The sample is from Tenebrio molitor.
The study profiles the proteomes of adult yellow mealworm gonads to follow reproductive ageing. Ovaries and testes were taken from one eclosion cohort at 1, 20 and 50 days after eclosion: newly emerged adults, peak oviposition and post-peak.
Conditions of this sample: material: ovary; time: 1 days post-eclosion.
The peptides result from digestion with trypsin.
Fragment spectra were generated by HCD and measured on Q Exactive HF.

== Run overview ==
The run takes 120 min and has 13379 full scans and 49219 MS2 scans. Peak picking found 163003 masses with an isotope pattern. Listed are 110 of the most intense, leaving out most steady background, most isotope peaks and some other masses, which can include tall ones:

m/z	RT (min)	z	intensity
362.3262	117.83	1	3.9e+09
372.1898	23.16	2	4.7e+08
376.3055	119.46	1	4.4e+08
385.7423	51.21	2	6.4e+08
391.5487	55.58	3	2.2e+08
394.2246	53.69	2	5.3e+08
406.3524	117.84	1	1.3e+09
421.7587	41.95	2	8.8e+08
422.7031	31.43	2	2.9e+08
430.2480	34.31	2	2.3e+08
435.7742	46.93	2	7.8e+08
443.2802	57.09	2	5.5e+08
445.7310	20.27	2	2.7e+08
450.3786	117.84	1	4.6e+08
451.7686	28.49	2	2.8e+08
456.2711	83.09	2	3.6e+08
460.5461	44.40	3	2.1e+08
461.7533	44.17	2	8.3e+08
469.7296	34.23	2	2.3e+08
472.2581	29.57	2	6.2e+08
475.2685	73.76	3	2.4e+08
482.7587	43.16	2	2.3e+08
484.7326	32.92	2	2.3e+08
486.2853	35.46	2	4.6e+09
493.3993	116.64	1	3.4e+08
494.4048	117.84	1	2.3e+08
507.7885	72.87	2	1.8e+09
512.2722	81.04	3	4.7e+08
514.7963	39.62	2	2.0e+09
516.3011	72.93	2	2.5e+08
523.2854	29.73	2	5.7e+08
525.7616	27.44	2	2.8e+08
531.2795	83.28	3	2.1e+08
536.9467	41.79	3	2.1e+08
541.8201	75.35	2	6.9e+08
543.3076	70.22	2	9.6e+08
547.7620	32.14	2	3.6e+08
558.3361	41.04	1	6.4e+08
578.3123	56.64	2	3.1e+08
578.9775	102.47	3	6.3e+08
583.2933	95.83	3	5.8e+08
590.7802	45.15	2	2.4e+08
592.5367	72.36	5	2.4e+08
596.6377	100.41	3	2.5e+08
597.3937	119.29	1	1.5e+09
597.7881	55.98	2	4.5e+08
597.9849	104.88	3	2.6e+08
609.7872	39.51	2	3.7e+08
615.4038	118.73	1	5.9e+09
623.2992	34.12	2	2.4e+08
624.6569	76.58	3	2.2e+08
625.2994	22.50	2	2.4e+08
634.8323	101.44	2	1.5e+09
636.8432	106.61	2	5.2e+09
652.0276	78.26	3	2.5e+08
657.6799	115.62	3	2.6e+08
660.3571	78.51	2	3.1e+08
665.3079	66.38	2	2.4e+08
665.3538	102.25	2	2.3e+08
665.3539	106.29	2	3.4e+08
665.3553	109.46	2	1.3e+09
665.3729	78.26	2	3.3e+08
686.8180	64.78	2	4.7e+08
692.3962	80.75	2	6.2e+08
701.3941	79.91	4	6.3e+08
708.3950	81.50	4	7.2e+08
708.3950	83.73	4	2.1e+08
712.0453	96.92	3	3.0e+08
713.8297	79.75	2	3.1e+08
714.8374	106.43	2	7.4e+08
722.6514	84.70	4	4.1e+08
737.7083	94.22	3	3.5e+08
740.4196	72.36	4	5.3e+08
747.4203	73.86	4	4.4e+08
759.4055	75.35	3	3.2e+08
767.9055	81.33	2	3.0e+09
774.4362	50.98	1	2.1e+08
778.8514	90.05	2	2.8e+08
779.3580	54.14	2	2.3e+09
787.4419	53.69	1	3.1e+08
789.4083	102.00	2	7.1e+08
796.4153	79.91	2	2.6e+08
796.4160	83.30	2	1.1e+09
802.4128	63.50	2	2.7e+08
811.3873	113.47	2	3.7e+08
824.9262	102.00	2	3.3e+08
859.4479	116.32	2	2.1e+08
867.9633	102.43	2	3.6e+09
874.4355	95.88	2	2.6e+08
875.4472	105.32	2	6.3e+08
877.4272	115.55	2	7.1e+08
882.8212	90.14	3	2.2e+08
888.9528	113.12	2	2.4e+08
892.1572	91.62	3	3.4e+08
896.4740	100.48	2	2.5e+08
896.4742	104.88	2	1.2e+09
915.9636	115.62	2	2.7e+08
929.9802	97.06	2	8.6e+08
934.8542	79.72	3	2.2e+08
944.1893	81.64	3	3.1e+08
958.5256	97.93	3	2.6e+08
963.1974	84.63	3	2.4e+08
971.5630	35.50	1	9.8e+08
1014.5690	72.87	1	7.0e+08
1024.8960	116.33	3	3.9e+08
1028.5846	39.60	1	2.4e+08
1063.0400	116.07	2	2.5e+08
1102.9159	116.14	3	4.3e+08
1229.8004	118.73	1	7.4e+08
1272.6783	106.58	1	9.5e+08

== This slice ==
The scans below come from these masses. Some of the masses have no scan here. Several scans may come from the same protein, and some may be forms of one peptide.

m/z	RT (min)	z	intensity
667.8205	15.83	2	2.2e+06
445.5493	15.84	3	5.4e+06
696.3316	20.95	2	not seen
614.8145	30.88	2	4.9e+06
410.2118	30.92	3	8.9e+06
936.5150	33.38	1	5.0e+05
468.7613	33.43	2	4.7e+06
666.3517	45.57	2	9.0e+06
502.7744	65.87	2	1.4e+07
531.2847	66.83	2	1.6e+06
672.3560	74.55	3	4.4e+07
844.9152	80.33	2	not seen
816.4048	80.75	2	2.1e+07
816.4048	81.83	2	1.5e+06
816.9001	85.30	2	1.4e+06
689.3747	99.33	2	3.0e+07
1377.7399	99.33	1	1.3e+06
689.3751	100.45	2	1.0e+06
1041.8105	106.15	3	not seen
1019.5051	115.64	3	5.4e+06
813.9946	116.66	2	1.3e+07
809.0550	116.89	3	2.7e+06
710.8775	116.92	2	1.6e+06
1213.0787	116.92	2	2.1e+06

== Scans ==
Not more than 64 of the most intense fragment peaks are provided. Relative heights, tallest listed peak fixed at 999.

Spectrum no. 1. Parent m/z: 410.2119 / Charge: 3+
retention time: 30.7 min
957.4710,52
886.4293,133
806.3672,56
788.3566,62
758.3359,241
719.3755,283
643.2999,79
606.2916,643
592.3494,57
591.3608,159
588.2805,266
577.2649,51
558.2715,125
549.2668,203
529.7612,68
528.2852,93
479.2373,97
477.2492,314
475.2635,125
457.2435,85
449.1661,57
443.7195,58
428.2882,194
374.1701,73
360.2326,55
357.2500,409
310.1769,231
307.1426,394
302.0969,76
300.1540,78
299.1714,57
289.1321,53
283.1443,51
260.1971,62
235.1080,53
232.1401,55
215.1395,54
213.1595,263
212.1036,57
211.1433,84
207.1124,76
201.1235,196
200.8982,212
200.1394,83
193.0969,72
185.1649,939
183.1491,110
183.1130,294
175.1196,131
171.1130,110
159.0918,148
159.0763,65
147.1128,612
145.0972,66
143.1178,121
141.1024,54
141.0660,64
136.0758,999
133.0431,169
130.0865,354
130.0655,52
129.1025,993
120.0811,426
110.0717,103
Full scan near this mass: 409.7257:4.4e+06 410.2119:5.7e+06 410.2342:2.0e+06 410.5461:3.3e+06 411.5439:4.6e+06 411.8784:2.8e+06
Interpreted peaks: {"120.0811": "imm(F)", "129.1025": "y1-H2O", "130.0865": "y1-NH3", "136.0758": "imm(Y)", "143.1178": "a2", "147.1128": "y1", "171.1130": "b2", "302.0969": "internal DDA", "310.1769": "y2", "443.7195": "y7^2", "449.1661": "internal DDAF", "457.2435": "y3", "479.2373": "y8^2", "528.2852": "y4", "529.7612": "y9^2", "549.2668": "y10-H2O^2", "558.2715": "y10^2", "758.3359": "y6", "886.4293": "y7", "957.4710": "y8"}
Matches:
#1 LGTAKDDAFYK (0.99)
Source protein: Cadherin-related family member 1 (GEV33_013496, A0A8J6H728)

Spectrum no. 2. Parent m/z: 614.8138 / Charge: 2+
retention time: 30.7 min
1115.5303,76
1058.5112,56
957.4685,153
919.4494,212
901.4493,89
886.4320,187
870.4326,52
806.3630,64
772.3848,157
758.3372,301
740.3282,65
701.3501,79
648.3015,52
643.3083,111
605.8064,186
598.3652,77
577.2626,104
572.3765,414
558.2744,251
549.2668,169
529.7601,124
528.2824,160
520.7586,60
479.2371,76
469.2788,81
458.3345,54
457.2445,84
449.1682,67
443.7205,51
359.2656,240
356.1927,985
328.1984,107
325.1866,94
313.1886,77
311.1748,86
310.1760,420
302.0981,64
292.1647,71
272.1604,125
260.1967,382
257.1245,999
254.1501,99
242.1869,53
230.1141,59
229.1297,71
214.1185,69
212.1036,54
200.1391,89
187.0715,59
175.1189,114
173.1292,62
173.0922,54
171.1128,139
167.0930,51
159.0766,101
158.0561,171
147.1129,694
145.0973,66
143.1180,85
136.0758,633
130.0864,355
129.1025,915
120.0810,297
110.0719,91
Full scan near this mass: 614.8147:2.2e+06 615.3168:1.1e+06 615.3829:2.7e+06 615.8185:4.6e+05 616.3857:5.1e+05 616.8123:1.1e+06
Same neutral mass as scan 1, in a different charge state and at about the same time. Recurring here: scan 1's y4, y6, y7, y7^2, y8, y8^2, y9^2 and y10^2.
Interpreted peaks: {"120.0810": "imm(F)", "129.1025": "y1-H2O", "130.0864": "y1-NH3", "136.0758": "imm(Y)", "143.1180": "a2", "145.0973": "internal TA-CO", "147.1129": "y1", "159.0766": "internal GT", "171.1128": "b2", "173.0922": "internal TA", "187.0715": "internal DA", "200.1391": "internal AK", "212.1036": "internal GTA-H2O", "230.1141": "internal GTA", "254.1501": "b3-H2O", "272.1604": "b3", "292.1647": "y2-H2O", "302.0981": "internal DDA", "310.1760": "y2", "325.1866": "b4-H2O", "443.7205": "y7^2", "449.1682": "internal DDAF", "457.2445": "y3", "479.2371": "y8^2", "520.7586": "y9-H2O^2", "528.2824": "y4", "529.7601": "y9^2", "549.2668": "y10-H2O^2", "558.2744": "y10^2", "605.8064": "prec-H2O^2", "643.3083": "y5", "701.3501": "b7", "740.3282": "y6-H2O", "758.3372": "y6", "772.3848": "b8", "886.4320": "y7", "901.4493": "b9-H2O", "919.4494": "b9", "957.4685": "y8", "1058.5112": "y9", "1115.5303": "y10"}
Matches:
#1 LGTAKDDAFYK (0.99)
Source protein: Cadherin-related family member 1 (GEV33_013496, A0A8J6H728)

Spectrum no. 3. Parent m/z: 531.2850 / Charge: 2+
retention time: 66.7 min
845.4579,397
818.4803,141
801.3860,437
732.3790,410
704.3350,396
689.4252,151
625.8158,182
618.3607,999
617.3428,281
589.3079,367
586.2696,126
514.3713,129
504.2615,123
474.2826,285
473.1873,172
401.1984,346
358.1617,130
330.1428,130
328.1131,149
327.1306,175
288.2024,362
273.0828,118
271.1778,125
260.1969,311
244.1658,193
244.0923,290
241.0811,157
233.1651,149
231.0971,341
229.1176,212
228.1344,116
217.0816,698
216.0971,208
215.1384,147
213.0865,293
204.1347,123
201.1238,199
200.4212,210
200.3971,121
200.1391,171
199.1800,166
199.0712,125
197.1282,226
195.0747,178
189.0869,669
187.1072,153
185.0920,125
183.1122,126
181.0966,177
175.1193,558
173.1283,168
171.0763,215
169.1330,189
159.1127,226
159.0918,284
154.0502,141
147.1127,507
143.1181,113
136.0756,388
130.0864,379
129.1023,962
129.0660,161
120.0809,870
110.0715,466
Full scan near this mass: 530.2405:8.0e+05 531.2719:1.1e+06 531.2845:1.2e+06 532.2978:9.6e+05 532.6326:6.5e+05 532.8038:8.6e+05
Interpreted peaks: {"120.0809": "imm(F)", "129.0660": "b1", "129.1023": "y1-H2O", "130.0864": "y1-NH3", "147.1127": "y1", "216.0971": "a2", "228.1344": "internal GLG", "244.0923": "b2", "327.1306": "b3-H2O", "618.3607": "y6", "818.4803": "y8"}
Matches:
#1 [+57.0215]-ADTVPGLGFK (0.30)
#2 AD[+57.0215]TVPGLGFK (0.05)
The site of the modification is ambiguous.
Source protein: Cadherin-related family member 1 (GEV33_013496, A0A8J6H728), if the peptide is right

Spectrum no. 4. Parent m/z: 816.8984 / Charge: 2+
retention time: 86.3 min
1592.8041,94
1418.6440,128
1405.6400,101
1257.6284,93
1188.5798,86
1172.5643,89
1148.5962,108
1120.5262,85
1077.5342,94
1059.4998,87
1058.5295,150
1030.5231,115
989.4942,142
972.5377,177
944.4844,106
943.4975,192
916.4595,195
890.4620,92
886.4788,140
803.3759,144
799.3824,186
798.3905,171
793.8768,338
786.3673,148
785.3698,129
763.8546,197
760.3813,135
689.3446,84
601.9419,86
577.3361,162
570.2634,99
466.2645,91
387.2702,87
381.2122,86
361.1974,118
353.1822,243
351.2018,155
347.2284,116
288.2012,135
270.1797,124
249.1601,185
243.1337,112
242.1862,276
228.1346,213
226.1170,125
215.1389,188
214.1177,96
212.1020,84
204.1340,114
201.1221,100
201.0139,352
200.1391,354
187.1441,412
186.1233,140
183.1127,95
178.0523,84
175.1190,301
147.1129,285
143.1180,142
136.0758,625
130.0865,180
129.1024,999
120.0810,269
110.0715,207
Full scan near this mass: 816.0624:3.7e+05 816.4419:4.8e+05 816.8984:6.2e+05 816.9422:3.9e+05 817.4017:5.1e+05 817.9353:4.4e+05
Interpreted peaks: {"175.1190": "y1", "187.1441": "a2", "215.1389": "b2", "387.2702": "y3", "886.4788": "y7", "943.4975": "y8", "1058.5295": "y9", "1418.6440": "y13"}
Matches:
#1 TISSGEN[+0.9840]GPTWDIVR (0.85)
Source protein: Cadherin-related family member 1 (GEV33_013496, A0A8J6H728)

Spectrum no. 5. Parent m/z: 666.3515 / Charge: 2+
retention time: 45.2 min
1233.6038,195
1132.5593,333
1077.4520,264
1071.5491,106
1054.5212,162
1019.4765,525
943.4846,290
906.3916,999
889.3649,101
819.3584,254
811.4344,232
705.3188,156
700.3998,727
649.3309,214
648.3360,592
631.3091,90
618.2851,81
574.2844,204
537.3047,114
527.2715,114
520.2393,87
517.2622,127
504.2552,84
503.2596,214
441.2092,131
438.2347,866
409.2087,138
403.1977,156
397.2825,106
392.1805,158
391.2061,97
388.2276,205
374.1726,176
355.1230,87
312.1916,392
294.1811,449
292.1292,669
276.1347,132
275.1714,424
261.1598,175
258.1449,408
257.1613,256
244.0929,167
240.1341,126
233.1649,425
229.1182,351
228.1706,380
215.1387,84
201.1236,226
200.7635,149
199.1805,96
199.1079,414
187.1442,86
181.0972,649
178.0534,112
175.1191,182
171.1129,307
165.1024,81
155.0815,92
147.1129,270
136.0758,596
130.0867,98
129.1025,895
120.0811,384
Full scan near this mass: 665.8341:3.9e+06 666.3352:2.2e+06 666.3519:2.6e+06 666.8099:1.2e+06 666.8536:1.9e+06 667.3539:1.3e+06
Interpreted peaks: {"120.0811": "imm(F)", "129.1025": "y1-H2O", "130.0867": "y1-NH3", "147.1129": "y1", "233.1649": "a2", "257.1613": "y2-H2O", "258.1449": "y2-NH3", "261.1598": "b2", "275.1714": "y2", "441.2092": "internal QPSQ", "527.2715": "y9-H2O^2", "700.3998": "y6", "811.4344": "y7-NH3", "943.4846": "y8", "1054.5212": "y9-NH3", "1071.5491": "y9"}
Matches:
#1 IFQDQPSQLQK (0.35)
#2 IFQDQPSQQLK (0.35)
The peaks leave doubt about the order of one residue pair.

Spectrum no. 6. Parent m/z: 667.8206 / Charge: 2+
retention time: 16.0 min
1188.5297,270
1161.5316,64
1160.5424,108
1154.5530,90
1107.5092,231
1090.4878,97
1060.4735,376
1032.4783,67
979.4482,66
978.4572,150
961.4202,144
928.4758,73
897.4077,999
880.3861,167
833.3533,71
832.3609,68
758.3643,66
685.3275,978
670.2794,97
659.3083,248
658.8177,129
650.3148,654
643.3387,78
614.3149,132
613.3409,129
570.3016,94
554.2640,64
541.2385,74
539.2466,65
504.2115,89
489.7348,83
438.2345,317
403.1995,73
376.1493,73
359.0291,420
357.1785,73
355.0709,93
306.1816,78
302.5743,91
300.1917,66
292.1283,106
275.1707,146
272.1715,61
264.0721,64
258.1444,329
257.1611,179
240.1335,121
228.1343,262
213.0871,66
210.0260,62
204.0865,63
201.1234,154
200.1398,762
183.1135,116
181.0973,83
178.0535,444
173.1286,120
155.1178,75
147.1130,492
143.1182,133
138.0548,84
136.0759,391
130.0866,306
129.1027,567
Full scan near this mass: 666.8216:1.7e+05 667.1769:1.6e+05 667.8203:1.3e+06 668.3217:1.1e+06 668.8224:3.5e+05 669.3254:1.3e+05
Interpreted peaks: {"129.1027": "y1-H2O", "130.0866": "y1-NH3", "136.0759": "imm(Y)", "147.1130": "y1", "200.1398": "a2", "213.0871": "internal DP", "228.1343": "b2", "257.1611": "y2-H2O", "258.1444": "y2-NH3", "275.1707": "y2", "292.1283": "internal YQ", "357.1785": "b3", "376.1493": "internal PDY", "438.2345": "y3", "489.7348": "y8^2", "504.2115": "internal PDYQ", "554.2640": "y9^2", "570.3016": "b5", "650.3148": "y5", "658.8177": "prec-H2O^2", "659.3083": "prec-NH3^2", "685.3275": "b6", "880.3861": "b8-NH3", "897.4077": "b8", "978.4572": "y8", "1032.4783": "a9", "1060.4735": "b9", "1090.4878": "y9-NH3", "1107.5092": "y9", "1160.5424": "a10", "1188.5297": "b10"}
Matches:
#1 NLEGRDPDYQK (0.99)
Source protein: Cadherin-related family member 1 (GEV33_013496, A0A8J6H728)

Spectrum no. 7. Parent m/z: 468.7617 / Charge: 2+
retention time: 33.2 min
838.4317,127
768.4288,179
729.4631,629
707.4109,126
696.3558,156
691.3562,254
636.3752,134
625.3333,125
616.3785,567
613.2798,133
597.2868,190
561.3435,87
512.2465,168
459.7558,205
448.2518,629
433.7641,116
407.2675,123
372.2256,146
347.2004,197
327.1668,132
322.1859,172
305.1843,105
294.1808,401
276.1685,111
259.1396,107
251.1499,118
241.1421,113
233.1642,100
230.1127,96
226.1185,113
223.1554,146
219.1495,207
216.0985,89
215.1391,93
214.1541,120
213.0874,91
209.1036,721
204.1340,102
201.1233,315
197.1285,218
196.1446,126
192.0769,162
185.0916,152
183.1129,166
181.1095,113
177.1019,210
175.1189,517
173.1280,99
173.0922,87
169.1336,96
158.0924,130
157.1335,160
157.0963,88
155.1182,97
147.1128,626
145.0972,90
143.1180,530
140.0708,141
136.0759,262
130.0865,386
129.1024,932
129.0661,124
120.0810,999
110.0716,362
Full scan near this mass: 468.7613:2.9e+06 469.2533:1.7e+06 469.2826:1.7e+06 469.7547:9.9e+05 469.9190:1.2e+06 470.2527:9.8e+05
Interpreted peaks: {"120.0810": "imm(F)", "129.1024": "y1-H2O", "130.0865": "y1-NH3", "147.1128": "y1", "213.0874": "b2-NH3", "230.1127": "b2", "276.1685": "y2-H2O", "294.1808": "y2", "407.2675": "y3", "459.7558": "prec-H2O^2", "512.2465": "b5-H2O", "625.3333": "b6-H2O", "636.3752": "y5", "707.4109": "y6"}
Matches:
#1 QTATQLFK (0.99)
Source protein: Serine/threonine-protein phosphatase (GEV33_009314, A0A8J6H7L1)

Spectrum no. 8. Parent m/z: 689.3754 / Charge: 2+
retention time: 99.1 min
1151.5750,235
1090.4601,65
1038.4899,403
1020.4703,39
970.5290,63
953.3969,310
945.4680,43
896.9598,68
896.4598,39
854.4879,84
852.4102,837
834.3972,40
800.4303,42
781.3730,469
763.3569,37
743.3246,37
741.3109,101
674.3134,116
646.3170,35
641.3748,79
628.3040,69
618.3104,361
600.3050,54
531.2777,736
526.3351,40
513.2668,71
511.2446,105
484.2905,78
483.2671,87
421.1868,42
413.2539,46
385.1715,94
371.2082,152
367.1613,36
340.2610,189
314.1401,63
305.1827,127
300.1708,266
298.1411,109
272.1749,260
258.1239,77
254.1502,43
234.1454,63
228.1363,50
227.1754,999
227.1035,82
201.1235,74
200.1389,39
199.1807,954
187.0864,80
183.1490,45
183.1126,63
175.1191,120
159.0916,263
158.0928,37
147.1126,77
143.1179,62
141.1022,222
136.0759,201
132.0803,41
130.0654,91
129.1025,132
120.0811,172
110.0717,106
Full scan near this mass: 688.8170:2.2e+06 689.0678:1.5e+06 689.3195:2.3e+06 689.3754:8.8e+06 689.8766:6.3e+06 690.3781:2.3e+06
Interpreted peaks: {"129.1025": "y1-H2O", "136.0759": "imm(Y)", "147.1126": "y1", "159.0916": "imm(W)", "199.1807": "a2", "227.1035": "internal PE", "227.1754": "b2", "234.1454": "y2", "258.1239": "internal WA", "272.1749": "internal LW-CO", "298.1411": "internal PEA", "300.1708": "internal LW", "305.1827": "y3", "340.2610": "b3", "371.2082": "internal LWA", "385.1715": "internal SPEA", "413.2539": "internal ILW", "421.1868": "internal WAY", "484.2905": "internal ILWA", "513.2668": "y5-H2O", "526.3351": "b4", "531.2777": "y5", "600.3050": "y6-H2O", "618.3104": "y6", "763.3569": "y7-H2O", "781.3730": "y7", "834.3972": "y8-H2O", "852.4102": "y8", "1020.4703": "y9-H2O", "1038.4899": "y9", "1151.5750": "y10"}
Matches:
#1 LILWAYSPEASK (0.99)
Source protein: Cadherin-related family member 1 (GEV33_013496, A0A8J6H728)

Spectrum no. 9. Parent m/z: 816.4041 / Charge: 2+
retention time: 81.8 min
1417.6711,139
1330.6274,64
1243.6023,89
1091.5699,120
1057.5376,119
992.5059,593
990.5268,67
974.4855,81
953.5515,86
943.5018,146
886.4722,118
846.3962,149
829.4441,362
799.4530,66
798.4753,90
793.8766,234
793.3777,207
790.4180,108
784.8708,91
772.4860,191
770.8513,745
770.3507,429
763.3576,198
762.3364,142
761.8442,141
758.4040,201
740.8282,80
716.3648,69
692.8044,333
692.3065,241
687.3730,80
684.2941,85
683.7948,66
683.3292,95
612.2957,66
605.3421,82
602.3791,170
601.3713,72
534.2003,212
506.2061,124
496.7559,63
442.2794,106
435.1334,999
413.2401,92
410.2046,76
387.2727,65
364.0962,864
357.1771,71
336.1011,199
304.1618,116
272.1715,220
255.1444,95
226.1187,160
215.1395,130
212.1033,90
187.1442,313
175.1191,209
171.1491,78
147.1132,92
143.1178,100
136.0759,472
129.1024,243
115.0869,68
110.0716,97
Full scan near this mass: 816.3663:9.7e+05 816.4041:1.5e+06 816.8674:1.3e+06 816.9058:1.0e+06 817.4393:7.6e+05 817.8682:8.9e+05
Compared with scan 4, this peptide measures about 0.99 Da lighter. The peaks in common include that scan's b2, y1, y3, y7 and y8. Moved by the same mass: that scan's y9 to 1057.5376, y13 to 1417.6711.
Interpreted peaks: {"175.1191": "y1", "187.1442": "a2", "215.1395": "b2", "387.2727": "y3", "886.4722": "y7", "943.5018": "y8", "1057.5376": "y9", "1243.6023": "y11", "1330.6274": "y12", "1417.6711": "y13"}
Matches:
#1 TISSGENGPTWDIVR (0.90)
Source protein: Cadherin-related family member 1 (GEV33_013496, A0A8J6H728)

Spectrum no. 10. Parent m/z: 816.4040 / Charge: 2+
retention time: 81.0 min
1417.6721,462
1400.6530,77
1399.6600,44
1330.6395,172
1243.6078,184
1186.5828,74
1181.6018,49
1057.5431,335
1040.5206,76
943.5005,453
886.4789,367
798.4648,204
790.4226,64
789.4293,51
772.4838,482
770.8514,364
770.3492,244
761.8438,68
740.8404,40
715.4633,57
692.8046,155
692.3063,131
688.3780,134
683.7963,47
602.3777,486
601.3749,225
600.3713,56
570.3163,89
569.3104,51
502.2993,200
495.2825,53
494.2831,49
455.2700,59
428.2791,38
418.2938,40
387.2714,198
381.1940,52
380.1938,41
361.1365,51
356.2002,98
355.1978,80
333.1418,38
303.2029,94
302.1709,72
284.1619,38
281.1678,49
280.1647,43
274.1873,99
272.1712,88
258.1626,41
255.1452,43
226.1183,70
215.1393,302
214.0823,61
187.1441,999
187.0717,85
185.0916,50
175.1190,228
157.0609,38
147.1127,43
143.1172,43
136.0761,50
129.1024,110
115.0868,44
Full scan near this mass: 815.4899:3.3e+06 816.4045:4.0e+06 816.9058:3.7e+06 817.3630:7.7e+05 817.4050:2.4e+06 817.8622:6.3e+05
The same precursor as scan 9. The peaks in common include scan 9's y1, y3, y7, y8, y9, y11, y12 and y13.
Interpreted peaks: {"175.1190": "y1", "187.0717": "internal GE", "187.1441": "a2", "215.1393": "b2", "274.1873": "y2", "284.1619": "b3-H2O", "302.1709": "b3", "361.1365": "internal SSGE", "387.2714": "y3", "502.2993": "y4", "688.3780": "y5", "789.4293": "y6", "886.4789": "y7", "943.5005": "y8", "1040.5206": "y9-NH3", "1057.5431": "y9", "1186.5828": "y10", "1243.6078": "y11", "1330.6395": "y12", "1399.6600": "y13-H2O", "1400.6530": "y13-NH3", "1417.6721": "y13"}
Matches:
#1 TISSGENGPTWDIVR (0.99)
Source protein: Cadherin-related family member 1 (GEV33_013496, A0A8J6H728)

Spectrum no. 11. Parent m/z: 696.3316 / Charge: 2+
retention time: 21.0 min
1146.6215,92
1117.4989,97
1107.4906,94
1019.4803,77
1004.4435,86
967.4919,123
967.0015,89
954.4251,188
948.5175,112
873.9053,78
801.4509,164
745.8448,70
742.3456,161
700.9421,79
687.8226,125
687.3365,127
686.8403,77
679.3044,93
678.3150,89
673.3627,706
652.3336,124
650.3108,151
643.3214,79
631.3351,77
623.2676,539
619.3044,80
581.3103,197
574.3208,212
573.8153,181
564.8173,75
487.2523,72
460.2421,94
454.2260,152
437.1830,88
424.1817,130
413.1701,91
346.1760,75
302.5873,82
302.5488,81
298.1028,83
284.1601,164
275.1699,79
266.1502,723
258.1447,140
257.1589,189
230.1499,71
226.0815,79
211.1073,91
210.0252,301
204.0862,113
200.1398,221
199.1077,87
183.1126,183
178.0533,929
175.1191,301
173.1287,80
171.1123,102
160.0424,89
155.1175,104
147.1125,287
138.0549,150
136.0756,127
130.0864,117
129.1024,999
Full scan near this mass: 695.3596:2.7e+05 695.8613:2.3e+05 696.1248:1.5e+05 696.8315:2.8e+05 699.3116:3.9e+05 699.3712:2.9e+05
Relative to scan 6, this peptide measures about 57.02 Da heavier. Shared peaks include that scan's y1, y2, y5 and y9. Moved by the same mass: that scan's b6 to 742.3456, b8 to 954.4251, b9 to 1117.4989.
Interpreted peaks: {"129.1024": "y1-H2O", "130.0864": "y1-NH3", "136.0756": "imm(Y)", "147.1125": "y1", "257.1589": "a2", "258.1447": "y2-NH3", "275.1699": "y2", "623.2676": "b10^2", "650.3108": "y5", "687.8226": "prec-NH3^2", "742.3456": "b6", "954.4251": "b8", "1107.4906": "y9", "1117.4989": "b9"}
Matches:
#1 [+57.0215]-NLEGRDPDYQK (0.65)
Source protein: Cadherin-related family member 1 (GEV33_013496, A0A8J6H728), if the peptide is right

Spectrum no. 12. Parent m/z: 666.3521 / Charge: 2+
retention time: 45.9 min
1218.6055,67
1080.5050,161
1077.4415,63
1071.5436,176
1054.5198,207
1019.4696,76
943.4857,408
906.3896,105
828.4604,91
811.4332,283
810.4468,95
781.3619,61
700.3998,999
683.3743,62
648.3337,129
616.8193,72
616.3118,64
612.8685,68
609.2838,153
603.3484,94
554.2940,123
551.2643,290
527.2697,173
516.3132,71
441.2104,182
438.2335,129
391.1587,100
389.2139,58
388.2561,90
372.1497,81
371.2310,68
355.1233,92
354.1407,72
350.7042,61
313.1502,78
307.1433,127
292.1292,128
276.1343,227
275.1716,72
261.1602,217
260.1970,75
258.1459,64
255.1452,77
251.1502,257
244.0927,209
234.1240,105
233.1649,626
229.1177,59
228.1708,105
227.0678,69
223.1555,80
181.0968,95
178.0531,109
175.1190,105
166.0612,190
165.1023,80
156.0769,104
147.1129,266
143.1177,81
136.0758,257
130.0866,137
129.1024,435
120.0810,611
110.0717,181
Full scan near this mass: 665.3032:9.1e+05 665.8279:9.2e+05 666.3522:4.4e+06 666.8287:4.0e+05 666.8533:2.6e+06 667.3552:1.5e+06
Interpreted peaks: {"120.0810": "imm(F)", "129.1024": "y1-H2O", "130.0866": "y1-NH3", "147.1129": "y1", "233.1649": "a2", "244.0927": "internal QD", "260.1970": "y2", "261.1602": "b2", "276.1343": "internal FQ", "313.1502": "internal QPS", "350.7042": "y6^2", "371.2310": "y3-NH3", "372.1497": "internal QDQ", "388.2561": "y3", "391.1587": "internal FQD", "441.2104": "internal QPSQ", "516.3132": "y4", "527.2697": "y9-H2O^2", "554.2940": "internal PSQQL", "603.3484": "y5", "683.3743": "y6-NH3", "700.3998": "y6", "810.4468": "y7-H2O", "811.4332": "y7-NH3", "828.4604": "y7", "943.4857": "y8", "1054.5198": "y9-NH3", "1071.5436": "y9", "1218.6055": "y10"}
Matches:
#1 IFQDQPSQQLK (0.75)

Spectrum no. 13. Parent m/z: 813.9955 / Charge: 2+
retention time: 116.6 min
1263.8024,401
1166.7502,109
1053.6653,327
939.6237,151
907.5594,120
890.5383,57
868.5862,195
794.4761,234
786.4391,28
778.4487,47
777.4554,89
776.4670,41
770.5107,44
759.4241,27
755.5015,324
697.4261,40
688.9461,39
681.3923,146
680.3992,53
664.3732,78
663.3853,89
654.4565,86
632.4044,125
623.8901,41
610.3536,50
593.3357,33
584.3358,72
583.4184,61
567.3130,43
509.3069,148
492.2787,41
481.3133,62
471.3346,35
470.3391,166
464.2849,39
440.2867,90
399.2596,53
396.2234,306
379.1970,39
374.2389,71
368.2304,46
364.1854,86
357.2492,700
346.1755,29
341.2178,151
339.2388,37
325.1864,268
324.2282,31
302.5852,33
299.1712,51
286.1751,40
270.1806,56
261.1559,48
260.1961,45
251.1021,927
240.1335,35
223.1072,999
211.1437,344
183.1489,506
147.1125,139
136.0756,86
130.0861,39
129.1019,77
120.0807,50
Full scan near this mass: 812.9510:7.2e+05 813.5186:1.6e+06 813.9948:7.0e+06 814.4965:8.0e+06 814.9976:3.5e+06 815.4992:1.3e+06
Interpreted peaks: {"129.1019": "y1-H2O", "130.0861": "y1-NH3", "136.0756": "imm(Y)", "147.1125": "y1", "183.1489": "internal LP-CO", "211.1437": "internal LP", "223.1072": "a2", "251.1021": "b2", "260.1961": "y2", "286.1751": "internal AIT", "299.1712": "internal LNA", "324.2282": "internal LPL", "325.1864": "internal PLN", "339.2388": "y3-H2O", "346.1755": "b3-H2O", "357.2492": "y3", "364.1854": "b3", "396.2234": "internal PLNA", "399.2596": "internal ITAL", "509.3069": "internal PLNAI", "583.4184": "y5", "610.3536": "internal PLNAIT", "623.8901": "y12-NH3^2", "632.4044": "y12^2", "654.4565": "y6", "688.9461": "y13^2", "755.5015": "y7", "868.5862": "y8", "939.6237": "y9", "1053.6653": "y10", "1166.7502": "y11", "1263.8024": "y12"}
Matches:
#1 SYLPLNAITALLPLK (0.99)
Source protein: Cadherin-related family member 1 (GEV33_013496, A0A8J6H728)

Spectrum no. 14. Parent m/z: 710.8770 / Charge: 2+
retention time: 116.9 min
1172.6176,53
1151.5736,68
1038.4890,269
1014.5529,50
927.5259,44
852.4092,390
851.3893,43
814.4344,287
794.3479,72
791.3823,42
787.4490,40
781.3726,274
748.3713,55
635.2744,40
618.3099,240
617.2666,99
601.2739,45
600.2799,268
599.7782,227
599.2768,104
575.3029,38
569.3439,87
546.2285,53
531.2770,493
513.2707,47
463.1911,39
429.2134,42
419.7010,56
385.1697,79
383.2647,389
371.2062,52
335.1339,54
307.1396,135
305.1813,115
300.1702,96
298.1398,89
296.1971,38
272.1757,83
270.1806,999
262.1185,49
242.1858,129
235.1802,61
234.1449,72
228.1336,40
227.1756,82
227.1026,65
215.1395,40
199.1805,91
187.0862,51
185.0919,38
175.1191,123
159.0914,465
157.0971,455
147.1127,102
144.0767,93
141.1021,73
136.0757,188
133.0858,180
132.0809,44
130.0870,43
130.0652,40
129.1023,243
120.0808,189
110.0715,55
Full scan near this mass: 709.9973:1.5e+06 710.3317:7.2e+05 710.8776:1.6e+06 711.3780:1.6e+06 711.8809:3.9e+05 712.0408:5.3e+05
Relative to scan 8, this peptide measures about 43.00 Da heavier. Recurring here: scan 8's y2, y3, y5, y6, y7, y8, y9 and y10. Moved by the same mass: scan 8's b2 to 270.1806, b3 to 383.2647, b4 to 569.3439.
Interpreted peaks: {"129.1023": "a1", "130.0870": "y1-NH3", "136.0757": "imm(Y)", "147.1127": "y1", "157.0971": "b1", "159.0914": "imm(W)", "185.0919": "internal SP", "199.1805": "internal IL-CO", "227.1026": "internal PE", "227.1756": "internal IL", "234.1449": "y2", "242.1858": "a2", "270.1806": "b2", "272.1757": "internal LW-CO", "298.1398": "internal PEA", "300.1702": "internal LW", "305.1813": "y3", "371.2062": "internal LWA", "383.2647": "b3", "385.1697": "internal SPEA", "513.2707": "y5-H2O", "531.2770": "y5", "569.3439": "b4", "618.3099": "y6", "781.3726": "y7", "852.4092": "y8", "1038.4890": "y9", "1151.5736": "y10"}
Matches:
#1 [+43.0058]-LILWAYSPEASK (0.90)
Source protein: Cadherin-related family member 1 (GEV33_013496, A0A8J6H728)

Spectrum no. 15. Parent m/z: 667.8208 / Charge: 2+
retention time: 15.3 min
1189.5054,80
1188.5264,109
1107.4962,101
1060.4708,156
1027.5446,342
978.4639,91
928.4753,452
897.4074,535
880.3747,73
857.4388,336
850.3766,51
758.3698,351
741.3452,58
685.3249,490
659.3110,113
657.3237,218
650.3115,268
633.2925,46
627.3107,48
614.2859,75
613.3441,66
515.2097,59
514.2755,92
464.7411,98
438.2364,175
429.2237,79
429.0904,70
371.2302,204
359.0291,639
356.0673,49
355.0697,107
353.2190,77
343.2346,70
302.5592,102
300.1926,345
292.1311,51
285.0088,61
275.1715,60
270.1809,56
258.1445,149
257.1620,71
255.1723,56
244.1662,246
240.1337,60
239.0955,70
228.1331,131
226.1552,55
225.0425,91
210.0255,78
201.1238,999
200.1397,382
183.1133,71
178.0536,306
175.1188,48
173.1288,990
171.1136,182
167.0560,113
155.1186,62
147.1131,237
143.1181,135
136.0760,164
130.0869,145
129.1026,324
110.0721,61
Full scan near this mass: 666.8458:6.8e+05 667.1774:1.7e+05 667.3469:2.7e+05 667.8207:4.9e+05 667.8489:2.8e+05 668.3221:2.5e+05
The same precursor as scan 6. Shared peaks include that scan's b9, b10, y1, y2, y3, y5, y8 and y9.
Interpreted peaks: {"129.1026": "y1-H2O", "130.0869": "y1-NH3", "136.0760": "imm(Y)", "147.1131": "y1", "200.1397": "a2", "228.1331": "b2", "257.1620": "y2-H2O", "258.1445": "y2-NH3", "275.1715": "y2", "438.2364": "y3", "633.2925": "y5-NH3", "650.3115": "y5", "659.3110": "prec-NH3^2", "685.3249": "b6", "880.3747": "b8-NH3", "897.4074": "b8", "978.4639": "y8", "1060.4708": "b9", "1107.4962": "y9", "1188.5264": "b10"}
Matches:
#1 NLEGRDPDYQK (0.98)
Source protein: Cadherin-related family member 1 (GEV33_013496, A0A8J6H728)

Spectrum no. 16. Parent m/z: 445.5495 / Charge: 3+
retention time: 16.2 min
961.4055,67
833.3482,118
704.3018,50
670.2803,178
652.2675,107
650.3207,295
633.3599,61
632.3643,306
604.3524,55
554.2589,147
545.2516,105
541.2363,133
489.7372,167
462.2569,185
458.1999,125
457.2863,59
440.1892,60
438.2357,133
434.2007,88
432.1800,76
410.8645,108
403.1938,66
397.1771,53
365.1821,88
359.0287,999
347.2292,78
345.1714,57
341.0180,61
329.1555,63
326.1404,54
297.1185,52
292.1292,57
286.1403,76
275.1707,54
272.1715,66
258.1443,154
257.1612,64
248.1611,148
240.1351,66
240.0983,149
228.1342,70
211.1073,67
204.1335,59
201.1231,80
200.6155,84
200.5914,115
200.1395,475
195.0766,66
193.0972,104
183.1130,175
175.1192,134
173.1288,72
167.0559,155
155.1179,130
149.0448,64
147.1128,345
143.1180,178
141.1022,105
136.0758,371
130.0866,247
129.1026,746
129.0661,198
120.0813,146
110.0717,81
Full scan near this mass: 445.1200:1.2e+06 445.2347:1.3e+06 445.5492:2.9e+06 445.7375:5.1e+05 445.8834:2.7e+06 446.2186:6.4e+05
Same neutral mass as scan 6, in a different charge state and at about the same time. Shared peaks include scan 6's b2, y1, y2, y3, y5, y8^2 and y9^2.
Interpreted peaks: {"129.1026": "y1-H2O", "130.0866": "y1-NH3", "136.0758": "imm(Y)", "147.1128": "y1", "200.1395": "a2", "211.1073": "b2-NH3", "228.1342": "b2", "257.1612": "y2-H2O", "258.1443": "y2-NH3", "275.1707": "y2", "329.1555": "internal GRD", "397.1771": "b4-NH3", "438.2357": "y3", "458.1999": "internal EGRD", "489.7372": "y8^2", "545.2516": "y9-H2O^2", "554.2589": "y9^2", "650.3207": "y5"}
Matches:
#1 NLEGRDPDYQK (0.99)
Source protein: Cadherin-related family member 1 (GEV33_013496, A0A8J6H728)

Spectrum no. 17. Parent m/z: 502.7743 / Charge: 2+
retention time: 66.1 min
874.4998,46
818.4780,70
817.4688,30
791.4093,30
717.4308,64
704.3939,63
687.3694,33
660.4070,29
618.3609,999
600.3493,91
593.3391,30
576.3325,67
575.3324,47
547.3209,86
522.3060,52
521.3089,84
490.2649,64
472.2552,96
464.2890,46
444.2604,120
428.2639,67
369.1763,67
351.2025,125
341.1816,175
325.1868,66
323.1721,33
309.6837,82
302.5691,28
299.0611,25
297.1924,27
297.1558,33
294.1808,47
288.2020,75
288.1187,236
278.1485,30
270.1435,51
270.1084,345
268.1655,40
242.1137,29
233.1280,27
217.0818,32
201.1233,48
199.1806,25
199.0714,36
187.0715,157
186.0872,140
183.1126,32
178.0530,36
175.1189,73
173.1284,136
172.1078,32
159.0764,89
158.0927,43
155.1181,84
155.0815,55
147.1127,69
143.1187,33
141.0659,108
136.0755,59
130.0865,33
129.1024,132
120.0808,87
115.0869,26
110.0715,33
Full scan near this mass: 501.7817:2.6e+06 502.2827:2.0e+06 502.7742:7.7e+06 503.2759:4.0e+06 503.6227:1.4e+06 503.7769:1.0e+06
Interpreted peaks: {"120.0808": "imm(F)", "129.1024": "y1-H2O", "130.0865": "y1-NH3", "147.1127": "y1", "155.0815": "internal PG", "159.0764": "a2", "173.1284": "internal TV-CO", "183.1126": "internal TV-H2O", "187.0715": "b2", "199.0714": "internal DT-H2O", "201.1233": "internal TV", "217.0818": "internal DT", "268.1655": "internal PGL", "270.1084": "b3-H2O", "288.1187": "b3", "294.1808": "y2", "309.6837": "y6^2", "325.1868": "internal PGLG", "351.2025": "y3", "369.1763": "b4-H2O", "464.2890": "y4", "472.2552": "internal PGLGF", "521.3089": "y5", "618.3609": "y6", "717.4308": "y7", "818.4780": "y8"}
Matches:
#1 ADTVPGLGFK (0.99)
Source protein: Cadherin-related family member 1 (GEV33_013496, A0A8J6H728)
Looks chimeric with: SHILAAQQIASTIR [z=3] - y1 175.1189, y2 288.2020, b5 522.3060, y5 547.3209, b6 593.3391, y6 660.4070

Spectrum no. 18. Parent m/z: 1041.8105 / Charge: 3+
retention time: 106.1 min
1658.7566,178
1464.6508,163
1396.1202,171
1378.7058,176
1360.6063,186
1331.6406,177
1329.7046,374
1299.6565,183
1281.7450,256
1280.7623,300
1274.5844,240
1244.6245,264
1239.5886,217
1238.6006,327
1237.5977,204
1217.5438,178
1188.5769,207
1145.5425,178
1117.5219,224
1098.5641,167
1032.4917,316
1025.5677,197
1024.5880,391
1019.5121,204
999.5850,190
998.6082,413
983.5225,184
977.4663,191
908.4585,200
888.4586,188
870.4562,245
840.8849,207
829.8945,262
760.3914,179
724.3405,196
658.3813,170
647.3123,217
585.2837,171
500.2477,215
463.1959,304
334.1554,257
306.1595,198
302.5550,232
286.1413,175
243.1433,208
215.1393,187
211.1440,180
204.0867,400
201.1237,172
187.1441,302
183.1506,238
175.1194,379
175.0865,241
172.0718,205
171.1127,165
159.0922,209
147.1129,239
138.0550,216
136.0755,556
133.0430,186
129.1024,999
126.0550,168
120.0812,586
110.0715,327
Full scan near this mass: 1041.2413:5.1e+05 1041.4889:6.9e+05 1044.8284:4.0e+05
Interpreted peaks: {"129.1024": "y1-H2O", "147.1129": "y1", "159.0922": "imm(W)", "1238.6006": "y22^2", "1274.5844": "b12", "1658.7566": "b15-H2O"}
Matches:
#1 DNSSEISQGKLDSWEWDSGARDMSPVPK isolated at M+2 (0.45)
#2 VEDRSVPNADVTSRPSDQDEDGPPQQER (0.10)
More than one peptide fits the precursor and some of the fragments.
Source protein: Cadherin-related family member 1 (GEV33_013496, A0A8J6H728), if the peptide is right

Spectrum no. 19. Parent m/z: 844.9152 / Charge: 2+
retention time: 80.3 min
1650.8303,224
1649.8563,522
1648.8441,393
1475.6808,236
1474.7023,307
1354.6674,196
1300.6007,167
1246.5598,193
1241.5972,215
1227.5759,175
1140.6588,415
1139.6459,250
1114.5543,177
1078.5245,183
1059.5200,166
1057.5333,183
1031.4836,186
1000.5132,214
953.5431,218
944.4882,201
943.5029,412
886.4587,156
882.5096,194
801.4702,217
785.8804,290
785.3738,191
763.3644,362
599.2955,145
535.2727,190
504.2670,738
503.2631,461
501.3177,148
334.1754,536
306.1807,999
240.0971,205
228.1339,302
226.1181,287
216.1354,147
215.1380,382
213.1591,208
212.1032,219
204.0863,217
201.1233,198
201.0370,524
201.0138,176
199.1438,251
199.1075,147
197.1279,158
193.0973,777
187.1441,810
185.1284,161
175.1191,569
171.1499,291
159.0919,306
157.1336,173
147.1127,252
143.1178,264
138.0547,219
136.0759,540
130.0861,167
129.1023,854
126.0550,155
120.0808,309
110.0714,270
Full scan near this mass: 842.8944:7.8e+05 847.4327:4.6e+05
Interpreted peaks: {"159.0919": "imm(W)", "175.1191": "y1", "187.1441": "a2", "197.1279": "b2-H2O", "215.1380": "b2", "785.3738": "y14-H2O^2", "785.8804": "y14-NH3^2", "943.5029": "y7", "1000.5132": "y8", "1114.5543": "y9", "1474.7023": "y13"}
Matches:
#1 TISSGENGPTWD[+57.0215]IVR (0.35)
Source protein: Cadherin-related family member 1 (GEV33_013496, A0A8J6H728), if the peptide is right

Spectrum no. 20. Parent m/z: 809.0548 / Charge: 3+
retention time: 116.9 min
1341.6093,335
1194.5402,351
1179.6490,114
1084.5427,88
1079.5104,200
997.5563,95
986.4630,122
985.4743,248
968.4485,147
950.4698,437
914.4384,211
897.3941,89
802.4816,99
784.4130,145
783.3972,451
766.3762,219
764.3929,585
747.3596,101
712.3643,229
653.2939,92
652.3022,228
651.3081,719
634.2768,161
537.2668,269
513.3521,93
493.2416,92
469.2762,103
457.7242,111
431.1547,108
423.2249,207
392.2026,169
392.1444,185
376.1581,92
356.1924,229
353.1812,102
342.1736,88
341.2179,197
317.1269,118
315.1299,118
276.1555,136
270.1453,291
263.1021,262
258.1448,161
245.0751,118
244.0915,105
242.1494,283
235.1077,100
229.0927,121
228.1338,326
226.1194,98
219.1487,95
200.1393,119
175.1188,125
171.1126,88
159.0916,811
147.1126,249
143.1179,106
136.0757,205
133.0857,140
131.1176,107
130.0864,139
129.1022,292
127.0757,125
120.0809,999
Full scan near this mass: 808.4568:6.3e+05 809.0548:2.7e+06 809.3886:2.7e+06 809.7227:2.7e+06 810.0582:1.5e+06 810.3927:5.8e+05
Interpreted peaks: {"120.0809": "imm(F)", "129.1022": "y1-H2O", "130.0864": "y1-NH3", "143.1179": "internal AV-CO", "147.1126": "y1", "159.0916": "imm(W)", "171.1126": "internal AV", "200.1393": "internal NI-CO", "228.1338": "internal NI", "229.0927": "internal NN", "235.1077": "internal FD-CO", "242.1494": "b2", "244.0915": "internal NE", "245.0751": "internal DE", "258.1448": "y2-H2O", "263.1021": "internal FD", "276.1555": "y2", "315.1299": "internal NEA", "342.1736": "internal NIN", "356.1924": "b3", "376.1581": "internal NNF", "392.1444": "internal FDE", "423.2249": "y3", "431.1547": "internal DEW", "469.2762": "b4", "537.2668": "y4", "634.2768": "y5-NH3", "651.3081": "y5", "712.3643": "b6", "747.3596": "y6-NH3", "764.3929": "y6", "766.3762": "b7-NH3", "783.3972": "b7", "914.4384": "b8", "950.4698": "y7", "968.4485": "b9-NH3", "985.4743": "b9", "1079.5104": "y8", "1084.5427": "b10", "1194.5402": "y9", "1341.6093": "y10"}
Matches:
#1 LQNINEAMAVFDEWLNNFEK (0.99)
Source protein: Cadherin-related family member 1 (GEV33_013496, A0A8J6H728)

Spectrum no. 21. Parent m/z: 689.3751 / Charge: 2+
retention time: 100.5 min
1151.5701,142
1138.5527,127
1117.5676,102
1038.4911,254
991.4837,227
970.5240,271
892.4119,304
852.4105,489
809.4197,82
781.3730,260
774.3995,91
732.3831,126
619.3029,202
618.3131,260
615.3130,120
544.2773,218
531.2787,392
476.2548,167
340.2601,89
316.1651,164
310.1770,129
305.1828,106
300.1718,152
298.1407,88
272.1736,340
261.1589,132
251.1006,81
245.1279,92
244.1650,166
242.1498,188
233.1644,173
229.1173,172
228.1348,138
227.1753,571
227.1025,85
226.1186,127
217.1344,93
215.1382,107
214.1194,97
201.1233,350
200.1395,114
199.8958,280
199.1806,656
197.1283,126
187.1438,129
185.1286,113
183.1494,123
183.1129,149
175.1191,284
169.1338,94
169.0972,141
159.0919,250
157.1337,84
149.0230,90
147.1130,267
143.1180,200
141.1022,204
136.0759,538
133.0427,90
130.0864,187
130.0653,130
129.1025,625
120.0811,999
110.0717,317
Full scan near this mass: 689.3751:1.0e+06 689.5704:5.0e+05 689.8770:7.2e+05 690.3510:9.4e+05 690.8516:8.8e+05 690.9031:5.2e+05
The same precursor as scan 8. Recurring here: that scan's y1, y3, y5, y6, y7, y8, y9 and y10.
Interpreted peaks: {"129.1025": "y1-H2O", "130.0864": "y1-NH3", "136.0759": "imm(Y)", "147.1130": "y1", "159.0919": "imm(W)", "199.1806": "a2", "227.1753": "b2", "298.1407": "internal PEA", "305.1828": "y3", "340.2601": "b3", "531.2787": "y5", "618.3131": "y6", "781.3730": "y7", "852.4105": "y8", "1038.4911": "y9", "1151.5701": "y10"}
Matches:
#1 LILWAYSPEASK (0.99)
Source protein: Cadherin-related family member 1 (GEV33_013496, A0A8J6H728)

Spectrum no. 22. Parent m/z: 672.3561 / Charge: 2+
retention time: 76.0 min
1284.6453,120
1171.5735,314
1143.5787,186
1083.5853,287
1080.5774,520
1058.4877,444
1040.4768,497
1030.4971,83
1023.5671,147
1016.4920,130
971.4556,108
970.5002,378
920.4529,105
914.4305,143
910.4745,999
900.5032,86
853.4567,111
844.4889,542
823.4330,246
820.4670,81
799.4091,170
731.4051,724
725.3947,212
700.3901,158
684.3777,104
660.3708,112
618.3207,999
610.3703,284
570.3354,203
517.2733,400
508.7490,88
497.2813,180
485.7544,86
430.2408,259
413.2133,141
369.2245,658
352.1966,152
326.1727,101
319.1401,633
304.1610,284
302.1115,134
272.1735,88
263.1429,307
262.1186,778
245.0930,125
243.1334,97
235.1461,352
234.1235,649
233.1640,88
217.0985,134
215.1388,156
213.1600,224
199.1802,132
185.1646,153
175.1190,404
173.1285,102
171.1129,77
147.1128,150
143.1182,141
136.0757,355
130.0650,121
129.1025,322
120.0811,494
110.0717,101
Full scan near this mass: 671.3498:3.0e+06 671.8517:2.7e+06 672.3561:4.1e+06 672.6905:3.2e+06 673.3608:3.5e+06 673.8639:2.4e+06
Interpreted peaks: {"120.0811": "imm(F)", "175.1190": "y1", "234.1235": "a2", "245.0930": "b2-NH3", "262.1186": "b2", "272.1735": "y2", "302.1115": "b3-NH3", "319.1401": "b3", "352.1966": "y3-NH3", "369.2245": "y3", "497.2813": "y4", "610.3703": "y5", "725.3947": "y6", "853.4567": "y7", "910.4745": "y8", "1023.5671": "y9", "1080.5774": "y10"}
Matches:
#1 NFGIGQDIQPPR isolated at M+2 (0.90)
Source protein: Serine/threonine-protein phosphatase (GEV33_009314, A0A8J6H7L1)

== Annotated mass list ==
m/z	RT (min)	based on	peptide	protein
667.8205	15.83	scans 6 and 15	NLEGRDPDYQK	Cadherin-related family member 1 (A0A8J6H728)
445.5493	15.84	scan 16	NLEGRDPDYQK	Cadherin-related family member 1 (A0A8J6H728)
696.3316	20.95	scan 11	[+57.0215]-NLEGRDPDYQK (uncertain)	Cadherin-related family member 1 (A0A8J6H728), if the peptide is right
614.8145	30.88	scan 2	LGTAKDDAFYK	Cadherin-related family member 1 (A0A8J6H728)
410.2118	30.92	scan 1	LGTAKDDAFYK	Cadherin-related family member 1 (A0A8J6H728)
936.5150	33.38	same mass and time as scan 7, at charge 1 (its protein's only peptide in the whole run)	QTATQLFK	Serine/threonine-protein phosphatase (A0A8J6H7L1) (rests on one peptide)
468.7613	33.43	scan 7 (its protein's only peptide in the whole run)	QTATQLFK	Serine/threonine-protein phosphatase (A0A8J6H7L1) (rests on one peptide)
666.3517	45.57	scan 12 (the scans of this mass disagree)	IFQDQPSQQLK (uncertain)	-
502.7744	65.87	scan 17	ADTVPGLGFK	Cadherin-related family member 1 (A0A8J6H728)
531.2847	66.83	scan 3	[+57.0215]-ADTVPGLGFK (only a guess)	Cadherin-related family member 1 (A0A8J6H728), if the peptide is right
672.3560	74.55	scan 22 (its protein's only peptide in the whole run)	NFGIGQDIQPPR isolated at M+2	Serine/threonine-protein phosphatase (A0A8J6H7L1) (rests on one peptide)
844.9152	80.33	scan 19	TISSGENGPTWD[+57.0215]IVR (only a guess)	Cadherin-related family member 1 (A0A8J6H728), if the peptide is right
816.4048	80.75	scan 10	TISSGENGPTWDIVR	Cadherin-related family member 1 (A0A8J6H728)
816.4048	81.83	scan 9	TISSGENGPTWDIVR	Cadherin-related family member 1 (A0A8J6H728)
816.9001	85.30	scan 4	TISSGEN[+0.9840]GPTWDIVR	Cadherin-related family member 1 (A0A8J6H728)
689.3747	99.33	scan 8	LILWAYSPEASK	Cadherin-related family member 1 (A0A8J6H728)
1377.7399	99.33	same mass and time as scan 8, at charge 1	LILWAYSPEASK	Cadherin-related family member 1 (A0A8J6H728)
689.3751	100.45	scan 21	LILWAYSPEASK	Cadherin-related family member 1 (A0A8J6H728)
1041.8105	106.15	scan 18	DNSSEISQGKLDSWEWDSGARDMSPVPK isolated at M+2 (only a guess)	Cadherin-related family member 1 (A0A8J6H728), if the peptide is right
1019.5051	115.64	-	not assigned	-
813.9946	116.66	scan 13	SYLPLNAITALLPLK	Cadherin-related family member 1 (A0A8J6H728)
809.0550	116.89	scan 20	LQNINEAMAVFDEWLNNFEK	Cadherin-related family member 1 (A0A8J6H728)
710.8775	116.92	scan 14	[+43.0058]-LILWAYSPEASK	Cadherin-related family member 1 (A0A8J6H728)
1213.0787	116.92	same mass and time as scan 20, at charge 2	LQNINEAMAVFDEWLNNFEK	Cadherin-related family member 1 (A0A8J6H728)

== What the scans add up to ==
- Scans 1, 2, 4, 6, 8, 9, 10, 13, 14, 15, 16, 17, 20 and 21: 7 peptides of Cadherin-related family member 1 (GEV33_013496, A0A8J6H728). These scans cover residues 2586-2595, 2606-2616, 2639-2658, 2667-2681, 2686-2696, 2710-2724 and 2755-2766 of its 3254 residues. Scans 3, 11, 18 and 19 may belong here too.
- Scans 7 and 22: 2 peptides of Serine/threonine-protein phosphatase (GEV33_009314, A0A8J6H7L1). These scans cover residues 327-338 and 379-386 of its 555 residues.